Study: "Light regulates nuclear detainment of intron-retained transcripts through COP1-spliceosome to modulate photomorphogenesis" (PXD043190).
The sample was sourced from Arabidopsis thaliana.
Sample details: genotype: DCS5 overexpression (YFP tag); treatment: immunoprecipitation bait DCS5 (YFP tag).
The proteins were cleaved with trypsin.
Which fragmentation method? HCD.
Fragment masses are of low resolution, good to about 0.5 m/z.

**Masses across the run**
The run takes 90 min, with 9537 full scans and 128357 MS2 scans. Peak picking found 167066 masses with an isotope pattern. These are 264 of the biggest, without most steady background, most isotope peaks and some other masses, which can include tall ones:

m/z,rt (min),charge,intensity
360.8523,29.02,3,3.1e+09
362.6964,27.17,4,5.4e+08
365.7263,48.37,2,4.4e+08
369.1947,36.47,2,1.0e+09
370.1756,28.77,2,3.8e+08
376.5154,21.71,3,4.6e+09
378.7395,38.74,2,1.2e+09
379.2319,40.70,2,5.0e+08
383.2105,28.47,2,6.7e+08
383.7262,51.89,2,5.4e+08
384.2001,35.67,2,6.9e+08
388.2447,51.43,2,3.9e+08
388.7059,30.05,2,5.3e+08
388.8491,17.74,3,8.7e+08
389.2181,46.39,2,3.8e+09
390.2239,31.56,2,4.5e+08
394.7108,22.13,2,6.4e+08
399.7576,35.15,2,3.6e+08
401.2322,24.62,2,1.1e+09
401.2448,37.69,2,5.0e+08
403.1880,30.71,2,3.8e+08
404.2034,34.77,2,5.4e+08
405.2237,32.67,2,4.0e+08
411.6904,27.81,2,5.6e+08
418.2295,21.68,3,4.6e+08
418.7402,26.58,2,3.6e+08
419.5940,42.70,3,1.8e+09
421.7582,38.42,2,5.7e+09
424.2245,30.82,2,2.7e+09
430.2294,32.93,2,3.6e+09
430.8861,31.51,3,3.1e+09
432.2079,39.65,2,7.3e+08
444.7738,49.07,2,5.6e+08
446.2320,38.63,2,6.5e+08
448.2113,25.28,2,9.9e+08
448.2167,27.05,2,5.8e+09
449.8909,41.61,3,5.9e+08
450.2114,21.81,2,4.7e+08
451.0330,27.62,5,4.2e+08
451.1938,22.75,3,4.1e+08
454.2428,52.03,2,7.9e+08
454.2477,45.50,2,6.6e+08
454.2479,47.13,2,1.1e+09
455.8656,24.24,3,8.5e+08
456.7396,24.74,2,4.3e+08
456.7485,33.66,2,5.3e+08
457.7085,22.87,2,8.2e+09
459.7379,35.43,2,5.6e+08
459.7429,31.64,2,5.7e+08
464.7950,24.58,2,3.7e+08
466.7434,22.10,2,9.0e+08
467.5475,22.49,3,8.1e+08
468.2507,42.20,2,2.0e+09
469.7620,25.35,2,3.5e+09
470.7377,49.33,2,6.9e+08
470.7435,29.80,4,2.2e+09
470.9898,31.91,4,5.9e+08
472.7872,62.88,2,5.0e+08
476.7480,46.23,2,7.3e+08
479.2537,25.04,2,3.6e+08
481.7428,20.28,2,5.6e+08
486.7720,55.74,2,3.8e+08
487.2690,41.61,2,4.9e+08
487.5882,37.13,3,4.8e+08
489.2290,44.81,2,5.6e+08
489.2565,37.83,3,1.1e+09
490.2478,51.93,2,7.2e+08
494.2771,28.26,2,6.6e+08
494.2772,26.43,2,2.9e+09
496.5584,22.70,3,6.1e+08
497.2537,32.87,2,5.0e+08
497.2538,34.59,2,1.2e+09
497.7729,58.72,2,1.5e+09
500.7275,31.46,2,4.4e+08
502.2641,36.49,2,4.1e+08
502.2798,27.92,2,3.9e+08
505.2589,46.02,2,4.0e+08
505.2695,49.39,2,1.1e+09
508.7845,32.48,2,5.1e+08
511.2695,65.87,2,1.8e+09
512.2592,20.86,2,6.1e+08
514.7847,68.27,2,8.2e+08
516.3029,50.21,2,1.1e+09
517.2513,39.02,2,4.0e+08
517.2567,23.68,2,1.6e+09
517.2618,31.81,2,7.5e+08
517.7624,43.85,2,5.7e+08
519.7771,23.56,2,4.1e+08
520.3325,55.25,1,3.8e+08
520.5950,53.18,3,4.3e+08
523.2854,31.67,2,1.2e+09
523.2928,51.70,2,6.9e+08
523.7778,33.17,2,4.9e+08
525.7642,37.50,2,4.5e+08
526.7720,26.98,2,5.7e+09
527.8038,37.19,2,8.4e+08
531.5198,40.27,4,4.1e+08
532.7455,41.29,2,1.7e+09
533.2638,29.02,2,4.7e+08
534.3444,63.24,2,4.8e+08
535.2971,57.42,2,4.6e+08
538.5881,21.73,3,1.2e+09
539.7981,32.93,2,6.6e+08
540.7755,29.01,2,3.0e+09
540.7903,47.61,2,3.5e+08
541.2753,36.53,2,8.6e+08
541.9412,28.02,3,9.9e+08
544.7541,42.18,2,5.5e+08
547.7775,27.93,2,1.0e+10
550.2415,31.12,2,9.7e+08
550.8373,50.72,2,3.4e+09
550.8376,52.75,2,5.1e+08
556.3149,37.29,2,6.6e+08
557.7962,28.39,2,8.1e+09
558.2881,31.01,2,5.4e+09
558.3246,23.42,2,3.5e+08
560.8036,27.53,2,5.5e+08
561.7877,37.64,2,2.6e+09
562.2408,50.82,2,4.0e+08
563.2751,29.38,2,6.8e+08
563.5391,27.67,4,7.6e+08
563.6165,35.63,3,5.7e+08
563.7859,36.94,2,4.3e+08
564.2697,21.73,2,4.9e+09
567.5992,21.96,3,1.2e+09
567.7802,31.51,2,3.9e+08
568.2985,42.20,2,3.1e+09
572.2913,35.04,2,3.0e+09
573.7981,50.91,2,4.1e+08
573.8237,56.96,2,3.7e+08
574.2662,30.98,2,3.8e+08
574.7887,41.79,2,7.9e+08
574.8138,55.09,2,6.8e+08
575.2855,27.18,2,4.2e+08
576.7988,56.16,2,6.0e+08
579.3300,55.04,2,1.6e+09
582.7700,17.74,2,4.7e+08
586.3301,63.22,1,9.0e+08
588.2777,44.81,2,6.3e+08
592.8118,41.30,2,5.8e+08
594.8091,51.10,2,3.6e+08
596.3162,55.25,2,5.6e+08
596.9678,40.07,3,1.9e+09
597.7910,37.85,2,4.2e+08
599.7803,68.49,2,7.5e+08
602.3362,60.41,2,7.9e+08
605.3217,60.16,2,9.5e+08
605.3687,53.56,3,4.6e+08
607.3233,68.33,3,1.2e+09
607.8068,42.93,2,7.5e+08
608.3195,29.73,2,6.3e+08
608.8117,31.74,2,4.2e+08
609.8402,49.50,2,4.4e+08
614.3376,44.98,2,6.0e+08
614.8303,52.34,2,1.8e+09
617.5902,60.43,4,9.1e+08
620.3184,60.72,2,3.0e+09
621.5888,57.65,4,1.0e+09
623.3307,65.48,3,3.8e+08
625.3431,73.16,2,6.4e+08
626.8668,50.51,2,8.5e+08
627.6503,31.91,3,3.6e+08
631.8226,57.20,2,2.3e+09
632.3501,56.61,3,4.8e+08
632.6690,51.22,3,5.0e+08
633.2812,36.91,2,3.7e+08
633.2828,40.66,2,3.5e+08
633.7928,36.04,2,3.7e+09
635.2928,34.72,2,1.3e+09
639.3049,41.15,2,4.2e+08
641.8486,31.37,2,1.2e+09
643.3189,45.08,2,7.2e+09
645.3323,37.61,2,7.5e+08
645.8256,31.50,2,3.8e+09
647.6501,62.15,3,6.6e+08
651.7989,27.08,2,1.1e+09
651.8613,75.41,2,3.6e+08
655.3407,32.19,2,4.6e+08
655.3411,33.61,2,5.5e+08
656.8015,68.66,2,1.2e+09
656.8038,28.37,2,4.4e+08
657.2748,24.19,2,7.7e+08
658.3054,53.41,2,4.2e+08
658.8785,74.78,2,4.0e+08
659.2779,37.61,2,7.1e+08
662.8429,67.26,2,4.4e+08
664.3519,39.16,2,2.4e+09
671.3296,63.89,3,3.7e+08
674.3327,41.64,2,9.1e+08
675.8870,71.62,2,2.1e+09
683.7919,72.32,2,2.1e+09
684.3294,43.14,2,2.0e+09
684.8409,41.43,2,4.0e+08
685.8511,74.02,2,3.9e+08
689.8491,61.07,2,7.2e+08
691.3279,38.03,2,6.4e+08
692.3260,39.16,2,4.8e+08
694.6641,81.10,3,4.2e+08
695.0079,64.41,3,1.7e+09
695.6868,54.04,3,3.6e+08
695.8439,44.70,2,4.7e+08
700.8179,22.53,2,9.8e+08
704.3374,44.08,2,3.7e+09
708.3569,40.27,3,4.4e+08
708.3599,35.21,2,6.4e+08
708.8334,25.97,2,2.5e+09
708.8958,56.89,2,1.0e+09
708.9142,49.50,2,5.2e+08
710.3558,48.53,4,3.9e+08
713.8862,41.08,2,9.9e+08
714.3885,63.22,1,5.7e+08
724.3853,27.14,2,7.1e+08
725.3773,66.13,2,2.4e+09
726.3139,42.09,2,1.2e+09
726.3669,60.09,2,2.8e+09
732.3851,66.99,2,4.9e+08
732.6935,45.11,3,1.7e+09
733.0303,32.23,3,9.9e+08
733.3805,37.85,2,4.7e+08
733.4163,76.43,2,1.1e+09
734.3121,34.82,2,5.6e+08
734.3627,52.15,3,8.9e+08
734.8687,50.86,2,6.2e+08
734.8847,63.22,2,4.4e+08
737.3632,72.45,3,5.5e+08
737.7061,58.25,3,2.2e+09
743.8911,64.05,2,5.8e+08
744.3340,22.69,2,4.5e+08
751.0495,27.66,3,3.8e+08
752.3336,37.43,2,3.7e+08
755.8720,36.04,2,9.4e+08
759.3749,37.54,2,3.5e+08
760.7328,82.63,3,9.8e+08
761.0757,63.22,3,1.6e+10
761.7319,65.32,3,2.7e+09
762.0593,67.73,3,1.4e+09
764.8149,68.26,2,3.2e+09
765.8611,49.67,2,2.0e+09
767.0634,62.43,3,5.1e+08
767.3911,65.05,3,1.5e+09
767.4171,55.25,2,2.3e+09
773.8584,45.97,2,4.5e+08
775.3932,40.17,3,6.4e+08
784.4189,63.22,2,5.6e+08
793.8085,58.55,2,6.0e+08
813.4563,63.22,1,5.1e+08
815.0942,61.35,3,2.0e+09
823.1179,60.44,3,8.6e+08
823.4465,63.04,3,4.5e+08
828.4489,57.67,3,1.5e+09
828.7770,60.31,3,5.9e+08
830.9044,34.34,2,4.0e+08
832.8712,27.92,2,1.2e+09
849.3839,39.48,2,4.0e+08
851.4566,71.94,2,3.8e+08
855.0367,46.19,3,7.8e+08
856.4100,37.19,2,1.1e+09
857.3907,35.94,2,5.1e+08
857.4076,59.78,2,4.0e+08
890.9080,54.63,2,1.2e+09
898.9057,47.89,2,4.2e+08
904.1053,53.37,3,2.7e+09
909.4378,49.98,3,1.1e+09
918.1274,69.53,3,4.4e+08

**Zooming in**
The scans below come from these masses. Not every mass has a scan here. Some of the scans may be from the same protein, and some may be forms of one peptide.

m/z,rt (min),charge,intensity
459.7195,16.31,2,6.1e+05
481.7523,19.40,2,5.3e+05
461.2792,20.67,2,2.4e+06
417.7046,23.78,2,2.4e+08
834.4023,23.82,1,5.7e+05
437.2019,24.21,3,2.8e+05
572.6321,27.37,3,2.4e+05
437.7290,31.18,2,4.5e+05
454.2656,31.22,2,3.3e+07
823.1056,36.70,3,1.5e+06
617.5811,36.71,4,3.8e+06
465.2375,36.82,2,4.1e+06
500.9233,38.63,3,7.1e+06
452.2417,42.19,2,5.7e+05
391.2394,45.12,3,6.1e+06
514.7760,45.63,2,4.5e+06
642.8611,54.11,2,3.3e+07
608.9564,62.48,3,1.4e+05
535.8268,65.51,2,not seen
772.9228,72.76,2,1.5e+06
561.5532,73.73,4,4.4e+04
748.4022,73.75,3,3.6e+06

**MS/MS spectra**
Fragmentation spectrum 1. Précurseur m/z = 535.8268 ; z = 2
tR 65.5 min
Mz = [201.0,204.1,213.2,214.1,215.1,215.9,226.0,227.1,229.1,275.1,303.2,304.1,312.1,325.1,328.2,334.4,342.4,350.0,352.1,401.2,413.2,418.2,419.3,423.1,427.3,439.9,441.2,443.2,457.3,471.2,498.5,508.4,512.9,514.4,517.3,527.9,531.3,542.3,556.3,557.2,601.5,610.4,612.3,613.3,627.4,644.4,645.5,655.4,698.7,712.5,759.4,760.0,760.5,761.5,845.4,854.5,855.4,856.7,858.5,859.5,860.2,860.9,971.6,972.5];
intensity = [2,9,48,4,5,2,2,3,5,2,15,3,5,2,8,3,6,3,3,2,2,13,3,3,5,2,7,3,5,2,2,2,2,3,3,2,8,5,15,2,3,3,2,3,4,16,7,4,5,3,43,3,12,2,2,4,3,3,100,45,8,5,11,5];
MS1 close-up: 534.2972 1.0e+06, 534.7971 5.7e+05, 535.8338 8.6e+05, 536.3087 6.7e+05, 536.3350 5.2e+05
Best match: VIVDLLDVGK - confident
Source protein: Peroxisomal fatty acid beta-oxidation multifunctional protein MFP2 (MFP2, Q9ZPI5)
What each peak is: 204.1 -> y2; 213.2 -> b2; 303.2 -> y3; 312.1 -> b3; 401.2 -> y4-NH3; 418.2 -> y4; 419.3 -> y4 M+1; 427.3 -> b4; 531.3 -> y5; 627.4 -> y6-NH3; 644.4 -> y6; 645.5 -> y6 M+1; 759.4 -> y7; 858.5 -> y8; 859.5 -> y8 M+1; 971.6 -> y9; 972.5 -> y9 M+1

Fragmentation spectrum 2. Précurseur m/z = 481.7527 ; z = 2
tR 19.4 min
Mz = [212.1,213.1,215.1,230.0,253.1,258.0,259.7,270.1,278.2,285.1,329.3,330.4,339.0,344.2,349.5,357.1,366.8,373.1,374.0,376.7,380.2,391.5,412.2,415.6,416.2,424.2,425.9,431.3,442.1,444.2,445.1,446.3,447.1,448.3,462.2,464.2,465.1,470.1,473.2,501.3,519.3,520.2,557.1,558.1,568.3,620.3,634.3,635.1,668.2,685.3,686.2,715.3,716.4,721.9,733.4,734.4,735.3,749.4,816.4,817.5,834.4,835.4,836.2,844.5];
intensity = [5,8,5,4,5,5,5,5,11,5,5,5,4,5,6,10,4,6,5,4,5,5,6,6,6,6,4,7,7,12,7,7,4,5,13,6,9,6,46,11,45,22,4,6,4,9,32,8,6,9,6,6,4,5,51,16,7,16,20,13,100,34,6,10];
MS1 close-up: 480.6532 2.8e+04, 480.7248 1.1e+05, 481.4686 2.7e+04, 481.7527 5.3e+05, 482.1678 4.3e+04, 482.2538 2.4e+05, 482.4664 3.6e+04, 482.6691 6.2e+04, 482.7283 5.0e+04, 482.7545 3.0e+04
Best match: KTVDGPSMK - confident
Source protein: Glyceraldehyde-3-phosphate dehydrogenase GAPC2, cytosolic (GAPC2, Q9FX54) (or a close relative)
What each peak is: 212.1 -> b2-H2O; 213.1 -> b2-NH3; 278.2 -> y2; 329.3 -> b3; 416.2 -> a4; 444.2 -> b4; 462.2 -> y4; 473.2 -> parent-H2O++; 501.3 -> b5; 519.3 -> y5; 634.3 -> y6; 635.1 -> y6 M+1; 668.2 -> b7-NH3; 685.3 -> b7; 715.3 -> y7-H2O; 733.4 -> y7; 734.4 -> y7 M+1; 816.4 -> b8; 817.5 -> b8 M+1; 834.4 -> y8; 835.4 -> y8 M+1

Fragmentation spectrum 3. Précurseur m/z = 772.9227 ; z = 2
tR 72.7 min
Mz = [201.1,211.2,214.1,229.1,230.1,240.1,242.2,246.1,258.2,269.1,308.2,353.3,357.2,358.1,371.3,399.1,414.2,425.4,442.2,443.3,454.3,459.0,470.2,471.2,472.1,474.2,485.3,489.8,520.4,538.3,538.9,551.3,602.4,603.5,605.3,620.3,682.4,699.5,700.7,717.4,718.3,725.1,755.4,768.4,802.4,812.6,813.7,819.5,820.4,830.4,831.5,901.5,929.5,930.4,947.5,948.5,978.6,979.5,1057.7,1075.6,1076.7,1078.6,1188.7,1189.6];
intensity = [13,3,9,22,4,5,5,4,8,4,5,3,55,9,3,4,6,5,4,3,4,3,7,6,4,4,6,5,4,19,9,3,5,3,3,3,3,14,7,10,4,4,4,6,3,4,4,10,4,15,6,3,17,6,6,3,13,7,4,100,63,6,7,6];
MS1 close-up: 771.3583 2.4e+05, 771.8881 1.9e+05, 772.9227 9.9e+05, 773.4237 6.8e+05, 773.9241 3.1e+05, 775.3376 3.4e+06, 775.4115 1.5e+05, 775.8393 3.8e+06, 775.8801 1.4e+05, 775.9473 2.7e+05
Best match: VEQLPPLYMDLVK - confident
Source protein: AT5g47860/MCA23_20 (MCA23.20, Q9FIJ5)
What each peak is: 201.1 -> a2; 211.2 -> b2-H2O; 229.1 -> b2; 246.1 -> y2; 357.2 -> b3; 358.1 -> b3 M+1; 442.2 -> a4; 470.2 -> b4; 474.2 -> y4; 489.8 -> y8++; 538.3 -> y9++; 605.3 -> y5; 768.4 -> y6; 978.6 -> y8; 979.5 -> y8 M+1; 1075.6 -> y9; 1076.7 -> y9 M+1; 1188.7 -> y10; 1189.6 -> y10 M+1

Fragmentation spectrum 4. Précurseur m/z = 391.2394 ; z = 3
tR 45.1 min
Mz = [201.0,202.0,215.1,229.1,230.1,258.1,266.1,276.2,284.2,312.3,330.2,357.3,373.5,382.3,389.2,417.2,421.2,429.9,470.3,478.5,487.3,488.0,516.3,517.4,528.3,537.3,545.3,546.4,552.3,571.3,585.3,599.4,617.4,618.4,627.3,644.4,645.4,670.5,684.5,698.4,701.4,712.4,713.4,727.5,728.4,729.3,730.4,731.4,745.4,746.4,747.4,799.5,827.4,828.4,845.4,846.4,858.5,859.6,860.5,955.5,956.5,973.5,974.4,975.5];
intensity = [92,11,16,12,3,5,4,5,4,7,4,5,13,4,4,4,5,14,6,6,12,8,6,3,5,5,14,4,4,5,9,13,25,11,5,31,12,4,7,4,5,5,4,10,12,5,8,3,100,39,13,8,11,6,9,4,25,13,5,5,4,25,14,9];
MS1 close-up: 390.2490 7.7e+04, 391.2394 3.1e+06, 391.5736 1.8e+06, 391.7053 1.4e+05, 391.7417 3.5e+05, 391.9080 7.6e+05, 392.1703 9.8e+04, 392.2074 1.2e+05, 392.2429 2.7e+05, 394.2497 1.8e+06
Best match: VVDLTVRLEK - confident
Source protein: Glyceraldehyde-3-phosphate dehydrogenase GAPC2, cytosolic (GAPC2, Q9FX54) (or a close relative)
What each peak is: 258.1 -> y2-H2O; 276.2 -> y2; 373.5 -> y6++; 389.2 -> y3; 429.9 -> y7++; 487.3 -> y8++; 545.3 -> y4; 546.4 -> y4 M+1; 627.3 -> b6; 644.4 -> y5; 645.4 -> y5 M+1; 728.4 -> y6-NH3; 729.3 -> y6-NH3 M+1; 745.4 -> y6; 746.4 -> y6 M+1; 858.5 -> y7; 859.6 -> y7 M+1; 973.5 -> y8; 974.4 -> y8 M+1

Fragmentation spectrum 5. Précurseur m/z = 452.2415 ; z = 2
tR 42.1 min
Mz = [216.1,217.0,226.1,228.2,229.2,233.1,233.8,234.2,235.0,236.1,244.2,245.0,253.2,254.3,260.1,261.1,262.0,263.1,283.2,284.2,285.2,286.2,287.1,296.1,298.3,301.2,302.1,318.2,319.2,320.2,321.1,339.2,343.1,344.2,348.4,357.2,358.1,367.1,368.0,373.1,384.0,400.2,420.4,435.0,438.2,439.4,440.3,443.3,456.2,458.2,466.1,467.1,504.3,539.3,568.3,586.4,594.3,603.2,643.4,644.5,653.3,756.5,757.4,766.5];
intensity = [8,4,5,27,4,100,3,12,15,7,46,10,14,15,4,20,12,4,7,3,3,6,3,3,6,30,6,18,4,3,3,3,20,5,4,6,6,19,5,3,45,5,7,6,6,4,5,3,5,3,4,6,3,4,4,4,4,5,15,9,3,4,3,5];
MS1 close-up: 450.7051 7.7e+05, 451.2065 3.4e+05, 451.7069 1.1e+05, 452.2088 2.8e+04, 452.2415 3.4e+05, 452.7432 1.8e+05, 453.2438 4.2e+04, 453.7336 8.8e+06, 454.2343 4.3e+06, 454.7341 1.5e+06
Best match: M(ox)IGWVKPG - confident
Source protein: Phosphoethanolamine N-methyltransferase 2 (NMT2, Q944H0)
What each peak is: 233.1 -> a2; 261.1 -> b2; 301.2 -> y3; 318.2 -> b3; 504.3 -> b4; 586.4 -> y5; 603.2 -> b5; 643.4 -> y6; 756.5 -> y7

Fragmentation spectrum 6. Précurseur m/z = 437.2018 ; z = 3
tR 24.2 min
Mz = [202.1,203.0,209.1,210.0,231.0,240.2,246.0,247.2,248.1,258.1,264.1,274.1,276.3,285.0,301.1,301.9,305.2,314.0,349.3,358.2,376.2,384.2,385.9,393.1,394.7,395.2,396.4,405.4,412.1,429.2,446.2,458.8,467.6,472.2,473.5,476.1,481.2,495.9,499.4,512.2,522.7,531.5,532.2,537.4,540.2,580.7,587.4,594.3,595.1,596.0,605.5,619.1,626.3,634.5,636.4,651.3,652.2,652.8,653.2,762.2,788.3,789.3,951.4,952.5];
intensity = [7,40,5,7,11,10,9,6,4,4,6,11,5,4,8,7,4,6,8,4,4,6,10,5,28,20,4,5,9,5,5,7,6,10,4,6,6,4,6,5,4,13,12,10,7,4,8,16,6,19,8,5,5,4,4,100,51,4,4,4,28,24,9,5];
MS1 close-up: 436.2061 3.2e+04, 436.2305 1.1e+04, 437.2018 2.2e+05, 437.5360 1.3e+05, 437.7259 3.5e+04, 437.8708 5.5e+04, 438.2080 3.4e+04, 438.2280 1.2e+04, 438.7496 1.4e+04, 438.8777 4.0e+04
Best match: TEQYHGGGSAFR - confident
Source protein: Probable WRKY transcription factor 7 (WRKY7, Q9STX0)
What each peak is: 203.0 -> a2; 231.0 -> b2; 305.2 -> y2-NH3; 376.2 -> y3-NH3; 385.9 -> y8-H2O++; 394.7 -> y8++; 537.4 -> y5; 594.3 -> y6; 651.3 -> y7; 652.2 -> y7 M+1; 788.3 -> y8; 951.4 -> y9; 952.5 -> y9 M+1

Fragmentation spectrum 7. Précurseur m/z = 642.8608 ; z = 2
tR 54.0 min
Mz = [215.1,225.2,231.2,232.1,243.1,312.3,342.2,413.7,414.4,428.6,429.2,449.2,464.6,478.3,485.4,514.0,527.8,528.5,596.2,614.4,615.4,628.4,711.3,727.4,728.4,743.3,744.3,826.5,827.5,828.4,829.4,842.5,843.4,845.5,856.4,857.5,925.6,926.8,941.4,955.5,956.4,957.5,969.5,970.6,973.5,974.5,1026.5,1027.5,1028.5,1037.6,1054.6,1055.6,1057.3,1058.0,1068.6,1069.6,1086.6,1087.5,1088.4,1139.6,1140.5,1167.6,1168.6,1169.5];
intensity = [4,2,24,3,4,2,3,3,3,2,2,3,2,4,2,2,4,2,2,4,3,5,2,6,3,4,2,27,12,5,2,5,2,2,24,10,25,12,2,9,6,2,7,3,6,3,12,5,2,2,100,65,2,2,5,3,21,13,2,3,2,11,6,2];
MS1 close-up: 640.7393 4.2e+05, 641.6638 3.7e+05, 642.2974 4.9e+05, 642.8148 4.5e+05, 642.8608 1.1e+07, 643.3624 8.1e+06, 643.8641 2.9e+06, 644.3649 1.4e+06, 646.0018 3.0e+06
Best match: VVLQRDDVELV - confident
Source protein: Glyceraldehyde-3-phosphate dehydrogenase GAPC2, cytosolic (GAPC2, Q9FX54) (or a close relative)
What each peak is: 231.2 -> y2; 312.3 -> b3; 342.2 -> y3-H2O; 596.2 -> b5; 826.5 -> b7; 827.5 -> b7 M+1; 845.5 -> y7; 925.6 -> b8; 926.8 -> b8 M+1; 955.5 -> y8-H2O; 973.5 -> y8; 974.5 -> y8 M+1; 1026.5 -> a9; 1054.6 -> b9; 1055.6 -> b9 M+1; 1068.6 -> y9-H2O; 1086.6 -> y9; 1087.5 -> y9 M+1; 1167.6 -> b10

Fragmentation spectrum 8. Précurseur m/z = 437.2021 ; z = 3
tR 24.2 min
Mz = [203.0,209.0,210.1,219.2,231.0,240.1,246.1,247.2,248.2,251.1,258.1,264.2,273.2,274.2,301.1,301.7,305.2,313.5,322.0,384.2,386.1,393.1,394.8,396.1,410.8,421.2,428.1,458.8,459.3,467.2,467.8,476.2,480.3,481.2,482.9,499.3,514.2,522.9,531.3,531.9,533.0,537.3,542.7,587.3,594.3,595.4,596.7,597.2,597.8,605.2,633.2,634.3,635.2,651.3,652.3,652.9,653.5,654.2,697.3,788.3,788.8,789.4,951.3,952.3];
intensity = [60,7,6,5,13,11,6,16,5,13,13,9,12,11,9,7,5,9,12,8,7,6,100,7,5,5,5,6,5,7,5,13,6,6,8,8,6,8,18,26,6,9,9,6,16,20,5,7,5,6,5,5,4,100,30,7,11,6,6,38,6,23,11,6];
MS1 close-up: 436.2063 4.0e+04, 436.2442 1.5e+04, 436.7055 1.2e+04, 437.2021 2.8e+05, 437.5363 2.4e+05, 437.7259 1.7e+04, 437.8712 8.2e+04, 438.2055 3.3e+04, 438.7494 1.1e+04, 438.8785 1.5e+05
Same precursor as scan 6 and at about the same time. Shared peaks include that scan's b2, y5, y6, y7, y8, y8++ and y9.
Best match: TEQYHGGGSAFR - confident
Source protein: Probable WRKY transcription factor 7 (WRKY7, Q9STX0)
What each peak is: 203.0 -> a2; 231.0 -> b2; 393.1 -> y3; 394.8 -> y8++; 459.3 -> b9++; 476.2 -> y9++; 480.3 -> y4; 531.3 -> y10-H2O++; 537.3 -> y5; 594.3 -> y6; 651.3 -> y7; 652.3 -> y7 M+1; 788.3 -> y8; 951.3 -> y9; 952.3 -> y9 M+1

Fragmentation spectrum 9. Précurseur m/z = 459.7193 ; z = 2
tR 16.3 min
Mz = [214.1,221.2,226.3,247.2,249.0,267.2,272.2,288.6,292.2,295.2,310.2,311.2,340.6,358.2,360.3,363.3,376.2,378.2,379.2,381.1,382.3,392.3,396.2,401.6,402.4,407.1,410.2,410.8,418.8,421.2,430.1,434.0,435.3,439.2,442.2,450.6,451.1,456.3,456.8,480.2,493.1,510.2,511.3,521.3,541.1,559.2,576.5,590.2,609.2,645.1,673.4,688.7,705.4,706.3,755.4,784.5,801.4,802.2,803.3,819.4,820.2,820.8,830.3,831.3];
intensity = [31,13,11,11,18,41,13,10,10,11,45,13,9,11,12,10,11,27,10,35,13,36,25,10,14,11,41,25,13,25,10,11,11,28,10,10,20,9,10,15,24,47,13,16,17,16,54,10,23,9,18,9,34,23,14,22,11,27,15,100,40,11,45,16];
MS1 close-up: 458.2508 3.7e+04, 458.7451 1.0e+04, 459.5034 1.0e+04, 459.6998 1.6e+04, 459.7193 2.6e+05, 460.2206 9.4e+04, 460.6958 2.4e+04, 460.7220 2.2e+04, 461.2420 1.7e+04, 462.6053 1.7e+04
Best match: VNEHEYK - confident
Source protein: Glyceraldehyde-3-phosphate dehydrogenase GAPC2, cytosolic (GAPC2, Q9FX54) (or a close relative)
What each peak is: 214.1 -> b2; 288.6 -> y4++; 292.2 -> y2-H2O; 310.2 -> y2; 410.2 -> y6++; 421.2 -> y3-H2O; 439.2 -> y3; 480.2 -> b4; 559.2 -> y4-NH3; 609.2 -> b5; 705.4 -> y5; 801.4 -> y6-H2O; 819.4 -> y6; 820.2 -> y6 M+1

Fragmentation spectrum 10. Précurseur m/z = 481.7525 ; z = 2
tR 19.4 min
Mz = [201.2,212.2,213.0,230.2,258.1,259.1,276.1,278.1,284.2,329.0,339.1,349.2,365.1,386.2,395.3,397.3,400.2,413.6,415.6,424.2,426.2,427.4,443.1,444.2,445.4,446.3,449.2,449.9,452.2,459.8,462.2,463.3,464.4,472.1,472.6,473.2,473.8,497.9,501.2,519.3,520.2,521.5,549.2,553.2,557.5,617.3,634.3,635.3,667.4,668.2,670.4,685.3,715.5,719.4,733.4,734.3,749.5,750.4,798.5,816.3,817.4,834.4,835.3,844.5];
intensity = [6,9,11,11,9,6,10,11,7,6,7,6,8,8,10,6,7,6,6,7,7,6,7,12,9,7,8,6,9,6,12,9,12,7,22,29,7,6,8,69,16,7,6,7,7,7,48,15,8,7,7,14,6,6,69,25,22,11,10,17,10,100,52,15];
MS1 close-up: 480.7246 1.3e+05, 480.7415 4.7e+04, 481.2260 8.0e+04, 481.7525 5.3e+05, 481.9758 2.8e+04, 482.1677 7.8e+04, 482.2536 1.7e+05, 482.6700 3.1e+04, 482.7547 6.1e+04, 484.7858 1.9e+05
The same precursor as scan 2 and at about the same time. Shared peaks include scan 2's b7, b8, y2, y4, y5, y6, y7 and y8.
Best match: KTVDGPSMK - confident
Source protein: Glyceraldehyde-3-phosphate dehydrogenase GAPC2, cytosolic (GAPC2, Q9FX54) (or a close relative)
What each peak is: 212.2 -> b2-H2O; 230.2 -> b2; 278.1 -> y2; 365.1 -> y3; 426.2 -> b4-H2O; 444.2 -> b4; 462.2 -> y4; 472.6 -> parent-H2O++; 519.3 -> y5; 520.2 -> y5 M+1; 617.3 -> y6-NH3; 634.3 -> y6; 635.3 -> y6 M+1; 667.4 -> b7-H2O; 685.3 -> b7; 733.4 -> y7; 734.3 -> y7 M+1; 816.3 -> b8; 817.4 -> b8 M+1; 834.4 -> y8; 835.3 -> y8 M+1

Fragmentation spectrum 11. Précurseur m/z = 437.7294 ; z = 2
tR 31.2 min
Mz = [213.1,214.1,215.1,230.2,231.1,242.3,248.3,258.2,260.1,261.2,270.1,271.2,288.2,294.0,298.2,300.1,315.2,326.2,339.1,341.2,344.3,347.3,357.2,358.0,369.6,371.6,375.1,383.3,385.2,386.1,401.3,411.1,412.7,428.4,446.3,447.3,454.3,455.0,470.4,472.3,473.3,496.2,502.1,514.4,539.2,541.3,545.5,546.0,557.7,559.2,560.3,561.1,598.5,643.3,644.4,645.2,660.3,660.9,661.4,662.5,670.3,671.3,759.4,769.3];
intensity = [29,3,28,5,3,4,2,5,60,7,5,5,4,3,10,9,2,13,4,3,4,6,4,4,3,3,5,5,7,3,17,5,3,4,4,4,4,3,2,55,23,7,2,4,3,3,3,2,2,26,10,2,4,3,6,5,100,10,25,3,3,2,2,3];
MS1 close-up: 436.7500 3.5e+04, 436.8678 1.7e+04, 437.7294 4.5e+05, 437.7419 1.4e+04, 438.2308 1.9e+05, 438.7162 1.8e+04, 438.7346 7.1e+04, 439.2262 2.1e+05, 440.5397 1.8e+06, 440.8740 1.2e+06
Best match: DVTSPDLK - confident
Source protein: Phosphoethanolamine N-methyltransferase 2 (NMT2, Q944H0) (or a close relative)
What each peak is: 215.1 -> b2; 260.1 -> y2; 288.2 -> a3; 298.2 -> b3-H2O; 375.1 -> y3; 385.2 -> b4-H2O; 472.3 -> y4; 473.3 -> y4 M+1; 541.3 -> y5-H2O; 559.2 -> y5; 560.3 -> y5 M+1; 660.3 -> y6; 759.4 -> y7

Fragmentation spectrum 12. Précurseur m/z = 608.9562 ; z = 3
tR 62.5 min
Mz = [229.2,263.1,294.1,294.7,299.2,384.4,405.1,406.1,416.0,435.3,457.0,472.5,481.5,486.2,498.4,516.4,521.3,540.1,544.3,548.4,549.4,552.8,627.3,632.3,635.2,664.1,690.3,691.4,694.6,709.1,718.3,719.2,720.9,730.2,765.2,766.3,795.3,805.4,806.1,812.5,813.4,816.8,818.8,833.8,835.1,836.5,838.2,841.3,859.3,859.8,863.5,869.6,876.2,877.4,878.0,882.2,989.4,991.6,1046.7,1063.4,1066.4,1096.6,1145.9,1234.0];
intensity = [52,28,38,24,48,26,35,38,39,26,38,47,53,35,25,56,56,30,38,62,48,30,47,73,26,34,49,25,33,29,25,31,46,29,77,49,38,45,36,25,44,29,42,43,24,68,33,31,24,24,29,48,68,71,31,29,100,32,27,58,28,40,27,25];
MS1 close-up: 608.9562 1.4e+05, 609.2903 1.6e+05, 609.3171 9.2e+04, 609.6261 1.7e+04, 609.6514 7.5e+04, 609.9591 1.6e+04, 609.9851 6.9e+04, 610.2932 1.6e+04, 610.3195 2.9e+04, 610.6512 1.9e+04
Best match: ASGFDHFNIADEVQFK - confident
Source protein: AT5g47860/MCA23_20 (MCA23.20, Q9FIJ5)
What each peak is: 294.1 -> y2; 521.3 -> y4; 765.2 -> y6; 805.4 -> y13++; 833.8 -> y14++; 836.5 -> y7; 859.3 -> b8-NH3; 876.2 -> b8; 877.4 -> y15++; 989.4 -> b9; 1063.4 -> y9

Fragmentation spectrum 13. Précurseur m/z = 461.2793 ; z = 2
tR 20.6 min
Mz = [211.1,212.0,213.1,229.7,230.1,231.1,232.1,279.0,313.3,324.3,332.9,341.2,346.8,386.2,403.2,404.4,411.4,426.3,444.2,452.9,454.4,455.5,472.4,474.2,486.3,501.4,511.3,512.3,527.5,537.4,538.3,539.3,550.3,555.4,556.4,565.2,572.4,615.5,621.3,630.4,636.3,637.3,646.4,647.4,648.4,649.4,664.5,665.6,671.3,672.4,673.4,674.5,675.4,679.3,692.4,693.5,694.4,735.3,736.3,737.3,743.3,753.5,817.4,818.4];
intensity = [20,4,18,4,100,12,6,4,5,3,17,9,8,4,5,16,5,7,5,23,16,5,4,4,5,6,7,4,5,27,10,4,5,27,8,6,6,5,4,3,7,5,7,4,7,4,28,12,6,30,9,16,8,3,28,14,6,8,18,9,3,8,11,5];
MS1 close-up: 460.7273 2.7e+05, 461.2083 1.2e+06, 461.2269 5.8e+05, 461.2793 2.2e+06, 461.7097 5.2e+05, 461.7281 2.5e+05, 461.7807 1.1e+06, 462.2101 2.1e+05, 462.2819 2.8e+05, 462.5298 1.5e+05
Best match: none found

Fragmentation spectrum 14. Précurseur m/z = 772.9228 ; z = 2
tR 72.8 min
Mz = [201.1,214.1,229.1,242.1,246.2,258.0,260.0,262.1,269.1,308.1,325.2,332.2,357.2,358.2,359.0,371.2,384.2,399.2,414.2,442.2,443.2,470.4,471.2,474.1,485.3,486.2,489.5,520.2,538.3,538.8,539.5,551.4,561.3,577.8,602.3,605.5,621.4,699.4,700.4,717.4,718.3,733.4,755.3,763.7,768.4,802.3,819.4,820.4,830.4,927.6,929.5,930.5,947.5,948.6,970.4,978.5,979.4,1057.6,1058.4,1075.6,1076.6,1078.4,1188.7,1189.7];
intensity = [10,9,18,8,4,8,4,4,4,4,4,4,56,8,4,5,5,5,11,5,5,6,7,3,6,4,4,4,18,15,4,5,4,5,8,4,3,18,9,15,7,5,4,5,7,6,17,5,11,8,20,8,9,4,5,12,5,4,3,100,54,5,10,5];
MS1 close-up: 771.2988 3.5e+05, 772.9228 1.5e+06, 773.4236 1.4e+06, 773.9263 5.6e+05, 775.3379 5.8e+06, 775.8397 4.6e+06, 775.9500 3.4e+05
The same precursor as scan 3 and at about the same time. Shared peaks include that scan's b4, y2, y5, y6, y8, y9, y9++ and y10.
Best match: VEQLPPLYMDLVK - confident
Source protein: AT5g47860/MCA23_20 (MCA23.20, Q9FIJ5)
What each peak is: 201.1 -> a2; 229.1 -> b2; 246.2 -> y2; 357.2 -> b3; 358.2 -> b3 M+1; 442.2 -> a4; 470.4 -> b4; 538.3 -> y9++; 605.5 -> y5; 768.4 -> y6; 978.5 -> y8; 979.4 -> y8 M+1; 1057.6 -> y9-H2O; 1058.4 -> y9-H2O M+1; 1075.6 -> y9; 1076.6 -> y9 M+1; 1188.7 -> y10; 1189.7 -> y10 M+1

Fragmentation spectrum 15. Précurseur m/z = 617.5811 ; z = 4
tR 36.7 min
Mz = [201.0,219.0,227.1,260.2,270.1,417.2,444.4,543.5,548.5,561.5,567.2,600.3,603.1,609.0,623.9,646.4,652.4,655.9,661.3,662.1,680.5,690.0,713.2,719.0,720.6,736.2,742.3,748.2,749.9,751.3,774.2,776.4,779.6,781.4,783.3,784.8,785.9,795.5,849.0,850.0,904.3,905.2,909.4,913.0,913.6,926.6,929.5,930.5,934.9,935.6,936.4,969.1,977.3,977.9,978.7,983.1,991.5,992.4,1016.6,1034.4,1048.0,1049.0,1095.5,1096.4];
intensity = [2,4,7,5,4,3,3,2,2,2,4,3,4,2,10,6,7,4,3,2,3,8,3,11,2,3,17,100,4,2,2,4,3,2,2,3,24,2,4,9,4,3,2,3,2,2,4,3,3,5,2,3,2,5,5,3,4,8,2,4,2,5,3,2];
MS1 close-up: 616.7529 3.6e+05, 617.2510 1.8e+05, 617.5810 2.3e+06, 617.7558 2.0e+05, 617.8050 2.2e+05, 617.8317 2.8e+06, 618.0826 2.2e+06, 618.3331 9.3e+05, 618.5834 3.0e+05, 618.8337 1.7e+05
Best match: IISSIEQKEESKGNEDHVAIIK - confident
Source protein: 14-3-3-like protein GF14 psi (GRF3, P42644)
What each peak is: 227.1 -> b2; 260.2 -> y2; 444.4 -> y4; 655.9 -> y12++; 680.5 -> y6; 690.0 -> y18+++; 719.0 -> y19+++; 748.2 -> y20+++; 785.9 -> y21+++; 795.5 -> y7; 849.0 -> y15++; 913.0 -> y16++; 1048.0 -> b19++

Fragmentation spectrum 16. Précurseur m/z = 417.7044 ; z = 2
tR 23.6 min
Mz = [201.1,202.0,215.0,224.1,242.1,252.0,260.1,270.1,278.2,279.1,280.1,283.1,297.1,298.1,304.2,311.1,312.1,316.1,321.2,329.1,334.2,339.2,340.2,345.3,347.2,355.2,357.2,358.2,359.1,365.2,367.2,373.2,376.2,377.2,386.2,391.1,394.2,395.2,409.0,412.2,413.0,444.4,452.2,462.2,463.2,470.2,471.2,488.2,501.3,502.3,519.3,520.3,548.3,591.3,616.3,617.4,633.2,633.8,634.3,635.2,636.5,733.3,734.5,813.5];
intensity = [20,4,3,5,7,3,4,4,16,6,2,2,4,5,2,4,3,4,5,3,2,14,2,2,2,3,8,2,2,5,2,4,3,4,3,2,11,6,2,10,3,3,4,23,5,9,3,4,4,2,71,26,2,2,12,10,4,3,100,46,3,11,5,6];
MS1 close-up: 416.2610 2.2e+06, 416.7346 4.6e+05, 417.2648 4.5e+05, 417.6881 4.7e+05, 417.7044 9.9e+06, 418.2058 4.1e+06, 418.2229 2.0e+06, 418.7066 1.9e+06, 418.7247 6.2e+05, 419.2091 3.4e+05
Relative to scan 10, this peptide measures about 128.10 Da lighter. Shared peaks include scan 10's y2, y3, y4, y5, y6 and y7. Shifted by that mass: scan 10's b4 to 316.1 (b3 here).
Best match: TVDGPSMK - confident
Source protein: Glyceraldehyde-3-phosphate dehydrogenase GAPC2, cytosolic (GAPC2, Q9FX54) (or a close relative)
What each peak is: 201.1 -> b2; 278.2 -> y2; 298.1 -> b3-H2O; 316.1 -> b3; 347.2 -> y3-H2O; 355.2 -> b4-H2O; 365.2 -> y3; 367.2 -> y7++; 373.2 -> b4; 452.2 -> b5-H2O; 462.2 -> y4; 463.2 -> y4 M+1; 470.2 -> b5; 471.2 -> b5 M+1; 519.3 -> y5; 520.3 -> y5 M+1; 616.3 -> y6-H2O; 634.3 -> y6; 635.2 -> y6 M+1; 733.3 -> y7; 734.5 -> y7 M+1

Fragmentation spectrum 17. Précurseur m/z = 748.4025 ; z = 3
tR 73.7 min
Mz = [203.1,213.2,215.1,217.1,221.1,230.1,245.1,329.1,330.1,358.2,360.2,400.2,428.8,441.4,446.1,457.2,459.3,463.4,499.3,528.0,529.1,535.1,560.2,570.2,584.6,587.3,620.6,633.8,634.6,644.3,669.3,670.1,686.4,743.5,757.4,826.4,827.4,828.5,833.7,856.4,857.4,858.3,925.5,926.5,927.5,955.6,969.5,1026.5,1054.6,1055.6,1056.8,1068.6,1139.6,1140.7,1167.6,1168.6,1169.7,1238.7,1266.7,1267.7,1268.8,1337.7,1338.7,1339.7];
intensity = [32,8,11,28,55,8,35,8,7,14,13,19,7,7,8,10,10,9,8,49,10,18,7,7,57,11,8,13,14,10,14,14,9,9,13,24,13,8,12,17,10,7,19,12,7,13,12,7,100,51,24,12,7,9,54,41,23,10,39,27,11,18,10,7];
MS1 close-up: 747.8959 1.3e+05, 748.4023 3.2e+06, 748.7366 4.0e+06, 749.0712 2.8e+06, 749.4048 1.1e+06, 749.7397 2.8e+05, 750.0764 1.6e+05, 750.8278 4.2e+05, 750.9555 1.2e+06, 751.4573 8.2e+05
Relative to scan 7, this peptide measures about 958.48 Da heavier. Shared peaks include scan 7's b7, b8, b9 and b10.
Best match: VVLQRDDVELVAVNDPFITT - fairly confident
Source protein: Glyceraldehyde-3-phosphate dehydrogenase GAPC2, cytosolic (GAPC2, Q9FX54) (or a close relative)
What each peak is: 203.1 -> y2-H2O; 221.1 -> y2; 463.4 -> b8++; 528.0 -> b9++; 560.2 -> y5-H2O; 584.6 -> b10++; 633.8 -> b11++; 669.3 -> b12++; 826.4 -> b7; 827.4 -> b7 M+1; 833.7 -> b15++; 925.5 -> b8; 926.5 -> b8 M+1; 955.6 -> b17++; 1026.5 -> a9; 1054.6 -> b9; 1055.6 -> b9 M+1; 1139.6 -> a10; 1167.6 -> b10; 1168.6 -> b10 M+1; 1266.7 -> b11; 1267.7 -> b11 M+1; 1337.7 -> b12; 1338.7 -> b12 M+1

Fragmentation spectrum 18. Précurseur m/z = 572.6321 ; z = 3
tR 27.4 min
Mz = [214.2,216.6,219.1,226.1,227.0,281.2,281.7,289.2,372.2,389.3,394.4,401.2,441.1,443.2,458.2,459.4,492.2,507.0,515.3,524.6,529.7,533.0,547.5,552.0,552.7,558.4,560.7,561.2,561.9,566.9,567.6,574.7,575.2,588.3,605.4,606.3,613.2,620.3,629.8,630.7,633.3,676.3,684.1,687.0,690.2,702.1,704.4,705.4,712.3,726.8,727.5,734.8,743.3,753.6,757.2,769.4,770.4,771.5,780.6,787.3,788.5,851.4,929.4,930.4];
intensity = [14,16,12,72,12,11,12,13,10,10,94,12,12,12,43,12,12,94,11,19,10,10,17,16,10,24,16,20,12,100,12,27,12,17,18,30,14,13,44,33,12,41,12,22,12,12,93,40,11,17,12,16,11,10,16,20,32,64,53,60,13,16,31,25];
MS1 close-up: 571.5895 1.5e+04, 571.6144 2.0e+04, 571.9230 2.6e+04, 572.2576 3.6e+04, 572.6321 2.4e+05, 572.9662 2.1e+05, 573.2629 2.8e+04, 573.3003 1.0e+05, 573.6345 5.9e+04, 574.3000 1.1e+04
Best match: GREDFVPKPEETRR - confident
Source protein: AT5g47860/MCA23_20 (MCA23.20, Q9FIJ5)
What each peak is: 214.2 -> b2; 394.4 -> y6++; 401.2 -> b7++; 441.1 -> b4-NH3; 458.2 -> b4 or y7++; 507.0 -> y8++; 561.2 -> y4; 566.9 -> parent-H2O+++; 629.8 -> y10++; 690.2 -> y5; 704.4 -> b6; 705.4 -> b6 M+1; 769.4 -> y6-H2O; 771.5 -> b13++; 787.3 -> y6; 788.5 -> y6 M+1; 929.4 -> b8

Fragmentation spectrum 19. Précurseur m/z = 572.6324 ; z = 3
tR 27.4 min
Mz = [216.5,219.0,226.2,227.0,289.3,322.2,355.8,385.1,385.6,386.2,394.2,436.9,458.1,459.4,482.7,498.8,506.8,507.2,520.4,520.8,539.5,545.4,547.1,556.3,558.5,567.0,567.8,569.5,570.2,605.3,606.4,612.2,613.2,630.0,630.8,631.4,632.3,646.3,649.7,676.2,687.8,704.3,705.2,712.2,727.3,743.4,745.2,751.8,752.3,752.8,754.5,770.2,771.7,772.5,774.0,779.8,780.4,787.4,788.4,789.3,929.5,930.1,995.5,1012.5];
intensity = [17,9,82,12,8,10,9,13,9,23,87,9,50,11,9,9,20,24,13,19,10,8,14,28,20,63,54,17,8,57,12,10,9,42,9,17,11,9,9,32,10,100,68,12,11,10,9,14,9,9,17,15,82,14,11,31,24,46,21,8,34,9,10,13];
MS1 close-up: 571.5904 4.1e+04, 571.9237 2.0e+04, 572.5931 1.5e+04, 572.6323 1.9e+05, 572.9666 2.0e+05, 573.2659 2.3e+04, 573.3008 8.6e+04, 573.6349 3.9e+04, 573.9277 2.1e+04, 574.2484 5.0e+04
Same precursor as scan 18 and at about the same time. The peaks in common include that scan's b6, b8, b13++, y6, y6++, y8++ and y10++.
Best match: GREDFVPKPEETRR - confident
Source protein: AT5g47860/MCA23_20 (MCA23.20, Q9FIJ5)
What each peak is: 394.2 -> y6++; 458.1 -> b4; 506.8 -> y8++; 556.3 -> y9++; 567.0 -> parent-H2O+++; 569.5 -> b10-H2O++; 605.3 -> b5; 606.4 -> b5 M+1; 630.0 -> y10++; 704.3 -> b6; 751.8 -> y12++; 771.7 -> b13++; 787.4 -> y6; 788.4 -> y6 M+1; 929.5 -> b8; 995.5 -> y8-NH3; 1012.5 -> y8

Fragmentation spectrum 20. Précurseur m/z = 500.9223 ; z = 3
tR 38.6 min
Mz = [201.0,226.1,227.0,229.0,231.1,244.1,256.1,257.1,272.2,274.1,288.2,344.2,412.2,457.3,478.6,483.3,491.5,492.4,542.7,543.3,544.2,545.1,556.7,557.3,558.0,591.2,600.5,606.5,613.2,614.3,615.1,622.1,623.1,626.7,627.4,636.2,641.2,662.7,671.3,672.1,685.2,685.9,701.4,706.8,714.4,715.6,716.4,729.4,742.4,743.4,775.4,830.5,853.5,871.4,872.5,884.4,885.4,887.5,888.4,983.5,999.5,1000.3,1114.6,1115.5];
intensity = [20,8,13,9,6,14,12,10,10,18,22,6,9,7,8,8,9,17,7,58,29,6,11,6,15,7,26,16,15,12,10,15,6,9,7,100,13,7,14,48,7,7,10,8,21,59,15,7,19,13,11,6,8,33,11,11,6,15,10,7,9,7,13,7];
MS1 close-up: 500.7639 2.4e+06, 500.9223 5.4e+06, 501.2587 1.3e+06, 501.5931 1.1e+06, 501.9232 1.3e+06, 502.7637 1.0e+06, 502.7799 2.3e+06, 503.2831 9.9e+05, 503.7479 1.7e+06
Best match: ASDLDKEERPEVL - confident
Source protein: Phosphoethanolamine N-methyltransferase 2 (NMT2, Q944H0) (or a close relative)
What each peak is: 231.1 -> y2; 256.1 -> b3-H2O; 274.1 -> b3; 457.3 -> y4; 558.0 -> y9++; 636.2 -> b11++; 672.1 -> y11++; 685.2 -> b12++; 715.6 -> y12++; 742.4 -> y6; 853.5 -> y7-H2O; 871.4 -> y7; 872.5 -> y7 M+1; 999.5 -> y8; 1000.3 -> y8 M+1; 1114.6 -> y9; 1115.5 -> y9 M+1

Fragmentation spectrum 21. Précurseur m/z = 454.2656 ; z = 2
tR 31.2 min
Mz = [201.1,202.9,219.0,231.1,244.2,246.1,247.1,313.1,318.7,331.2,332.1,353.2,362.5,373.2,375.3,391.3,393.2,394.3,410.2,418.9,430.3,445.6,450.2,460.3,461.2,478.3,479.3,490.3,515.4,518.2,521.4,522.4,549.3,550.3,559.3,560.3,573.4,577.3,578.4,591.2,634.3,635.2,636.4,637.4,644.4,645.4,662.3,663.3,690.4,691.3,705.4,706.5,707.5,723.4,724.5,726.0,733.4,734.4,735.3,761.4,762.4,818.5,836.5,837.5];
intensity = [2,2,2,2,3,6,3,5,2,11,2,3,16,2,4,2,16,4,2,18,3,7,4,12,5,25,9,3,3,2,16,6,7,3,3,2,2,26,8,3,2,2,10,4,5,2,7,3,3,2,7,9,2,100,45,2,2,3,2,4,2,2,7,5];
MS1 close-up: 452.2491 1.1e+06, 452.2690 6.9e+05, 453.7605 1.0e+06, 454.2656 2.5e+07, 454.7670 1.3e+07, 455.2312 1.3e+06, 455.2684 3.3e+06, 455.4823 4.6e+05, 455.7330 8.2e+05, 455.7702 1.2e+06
Best match: ALSDKFVK - confident
Source protein: Glyceraldehyde-3-phosphate dehydrogenase GAPC2, cytosolic (GAPC2, Q9FX54) (or a close relative)
What each peak is: 244.2 -> a3; 246.1 -> y2; 362.5 -> y6++; 375.3 -> y3-H2O; 393.2 -> y3; 394.3 -> y3 M+1; 418.9 -> y7++; 521.4 -> y4; 522.4 -> y4 M+1; 636.4 -> y5; 637.4 -> y5 M+1; 644.4 -> b6-H2O; 662.3 -> b6; 663.3 -> b6 M+1; 705.4 -> y6-H2O; 723.4 -> y6; 724.5 -> y6 M+1; 761.4 -> b7; 762.4 -> b7 M+1; 836.5 -> y7; 837.5 -> y7 M+1

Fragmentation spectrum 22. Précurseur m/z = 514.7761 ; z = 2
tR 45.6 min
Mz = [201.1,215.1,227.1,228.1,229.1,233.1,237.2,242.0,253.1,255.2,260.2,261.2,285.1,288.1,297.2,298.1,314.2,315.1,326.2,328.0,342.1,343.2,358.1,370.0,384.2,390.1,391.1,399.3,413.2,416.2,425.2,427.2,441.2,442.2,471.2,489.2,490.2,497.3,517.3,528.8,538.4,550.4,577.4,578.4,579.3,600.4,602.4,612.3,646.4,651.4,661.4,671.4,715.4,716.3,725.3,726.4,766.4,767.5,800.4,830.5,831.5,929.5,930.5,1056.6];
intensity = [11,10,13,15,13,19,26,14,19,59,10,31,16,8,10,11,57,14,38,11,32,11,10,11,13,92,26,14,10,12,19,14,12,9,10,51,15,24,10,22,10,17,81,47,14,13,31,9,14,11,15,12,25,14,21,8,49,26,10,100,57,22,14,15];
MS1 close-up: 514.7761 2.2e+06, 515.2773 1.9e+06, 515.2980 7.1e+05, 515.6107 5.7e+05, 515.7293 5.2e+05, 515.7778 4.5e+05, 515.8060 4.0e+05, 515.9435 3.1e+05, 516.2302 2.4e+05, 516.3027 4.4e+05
Best match: VVDLIVHM(ox)S - confident
Source protein: Glyceraldehyde-3-phosphate dehydrogenase GAPC2, cytosolic (GAPC2, Q9FX54) (or a close relative)
What each peak is: 253.1 -> y2; 314.2 -> b3; 358.1 -> y6++; 390.1 -> y3; 391.1 -> y3 M+1; 399.3 -> a4; 427.2 -> b4; 471.2 -> y4-H2O; 489.2 -> y4; 490.2 -> y4 M+1; 602.4 -> y5; 715.4 -> y6; 716.3 -> y6 M+1; 830.5 -> y7; 831.5 -> y7 M+1; 929.5 -> y8; 930.5 -> y8 M+1

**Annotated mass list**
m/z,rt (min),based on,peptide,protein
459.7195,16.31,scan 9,VNEHEYK,GAPC2 (or a close relative)
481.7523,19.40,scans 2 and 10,KTVDGPSMK,GAPC2 (or a close relative)
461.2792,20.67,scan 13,not assigned,-
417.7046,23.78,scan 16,TVDGPSMK,GAPC2 (or a close relative)
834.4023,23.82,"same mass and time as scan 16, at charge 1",TVDGPSMK,GAPC2 (or a close relative)
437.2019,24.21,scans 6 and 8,TEQYHGGGSAFR,WRKY7
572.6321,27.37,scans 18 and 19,GREDFVPKPEETRR,MCA23.20
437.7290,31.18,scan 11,DVTSPDLK,NMT2 (or a close relative)
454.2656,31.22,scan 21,ALSDKFVK,GAPC2 (or a close relative)
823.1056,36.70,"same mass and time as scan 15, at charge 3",IISSIEQKEESKGNEDHVAIIK,GRF3
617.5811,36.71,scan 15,IISSIEQKEESKGNEDHVAIIK,GRF3
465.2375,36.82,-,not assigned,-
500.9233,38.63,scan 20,ASDLDKEERPEVL,NMT2 (or a close relative)
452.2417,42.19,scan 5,M(ox)IGWVKPG,NMT2
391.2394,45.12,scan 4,VVDLTVRLEK,GAPC2 (or a close relative)
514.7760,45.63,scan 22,VVDLIVHM(ox)S,GAPC2 (or a close relative)
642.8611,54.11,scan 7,VVLQRDDVELV,GAPC2 (or a close relative)
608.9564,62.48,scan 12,ASGFDHFNIADEVQFK,MCA23.20
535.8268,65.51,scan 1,VIVDLLDVGK,MFP2
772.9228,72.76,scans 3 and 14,VEQLPPLYMDLVK,MCA23.20
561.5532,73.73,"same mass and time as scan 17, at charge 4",VVLQRDDVELVAVNDPFITT,GAPC2 (or a close relative)
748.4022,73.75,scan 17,VVLQRDDVELVAVNDPFITT,GAPC2 (or a close relative)

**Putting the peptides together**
- Scans 2, 4, 7, 9, 10, 16, 17, 21 and 22: 8 peptides of Glyceraldehyde-3-phosphate dehydrogenase GAPC2, cytosolic (GAPC2, Q9FX54). These scans cover residues 23-42, 139-145, 190-198, 246-255, 306-313 and 328-336 of its 338 residues. Each could also come from a close relative.
- Scans 3, 12, 14, 18 and 19: 3 peptides of AT5g47860/MCA23_20 (MCA23.20, Q9FIJ5). These scans cover residues 145-160 and 270-296 of its 431 residues.
- Scans 5, 11 and 20: 3 peptides of Phosphoethanolamine N-methyltransferase 2 (NMT2, Q944H0). These scans cover residues 34-46, 107-114 and 144-151 of its 491 residues. 2 of the peptides could also come from a close relative.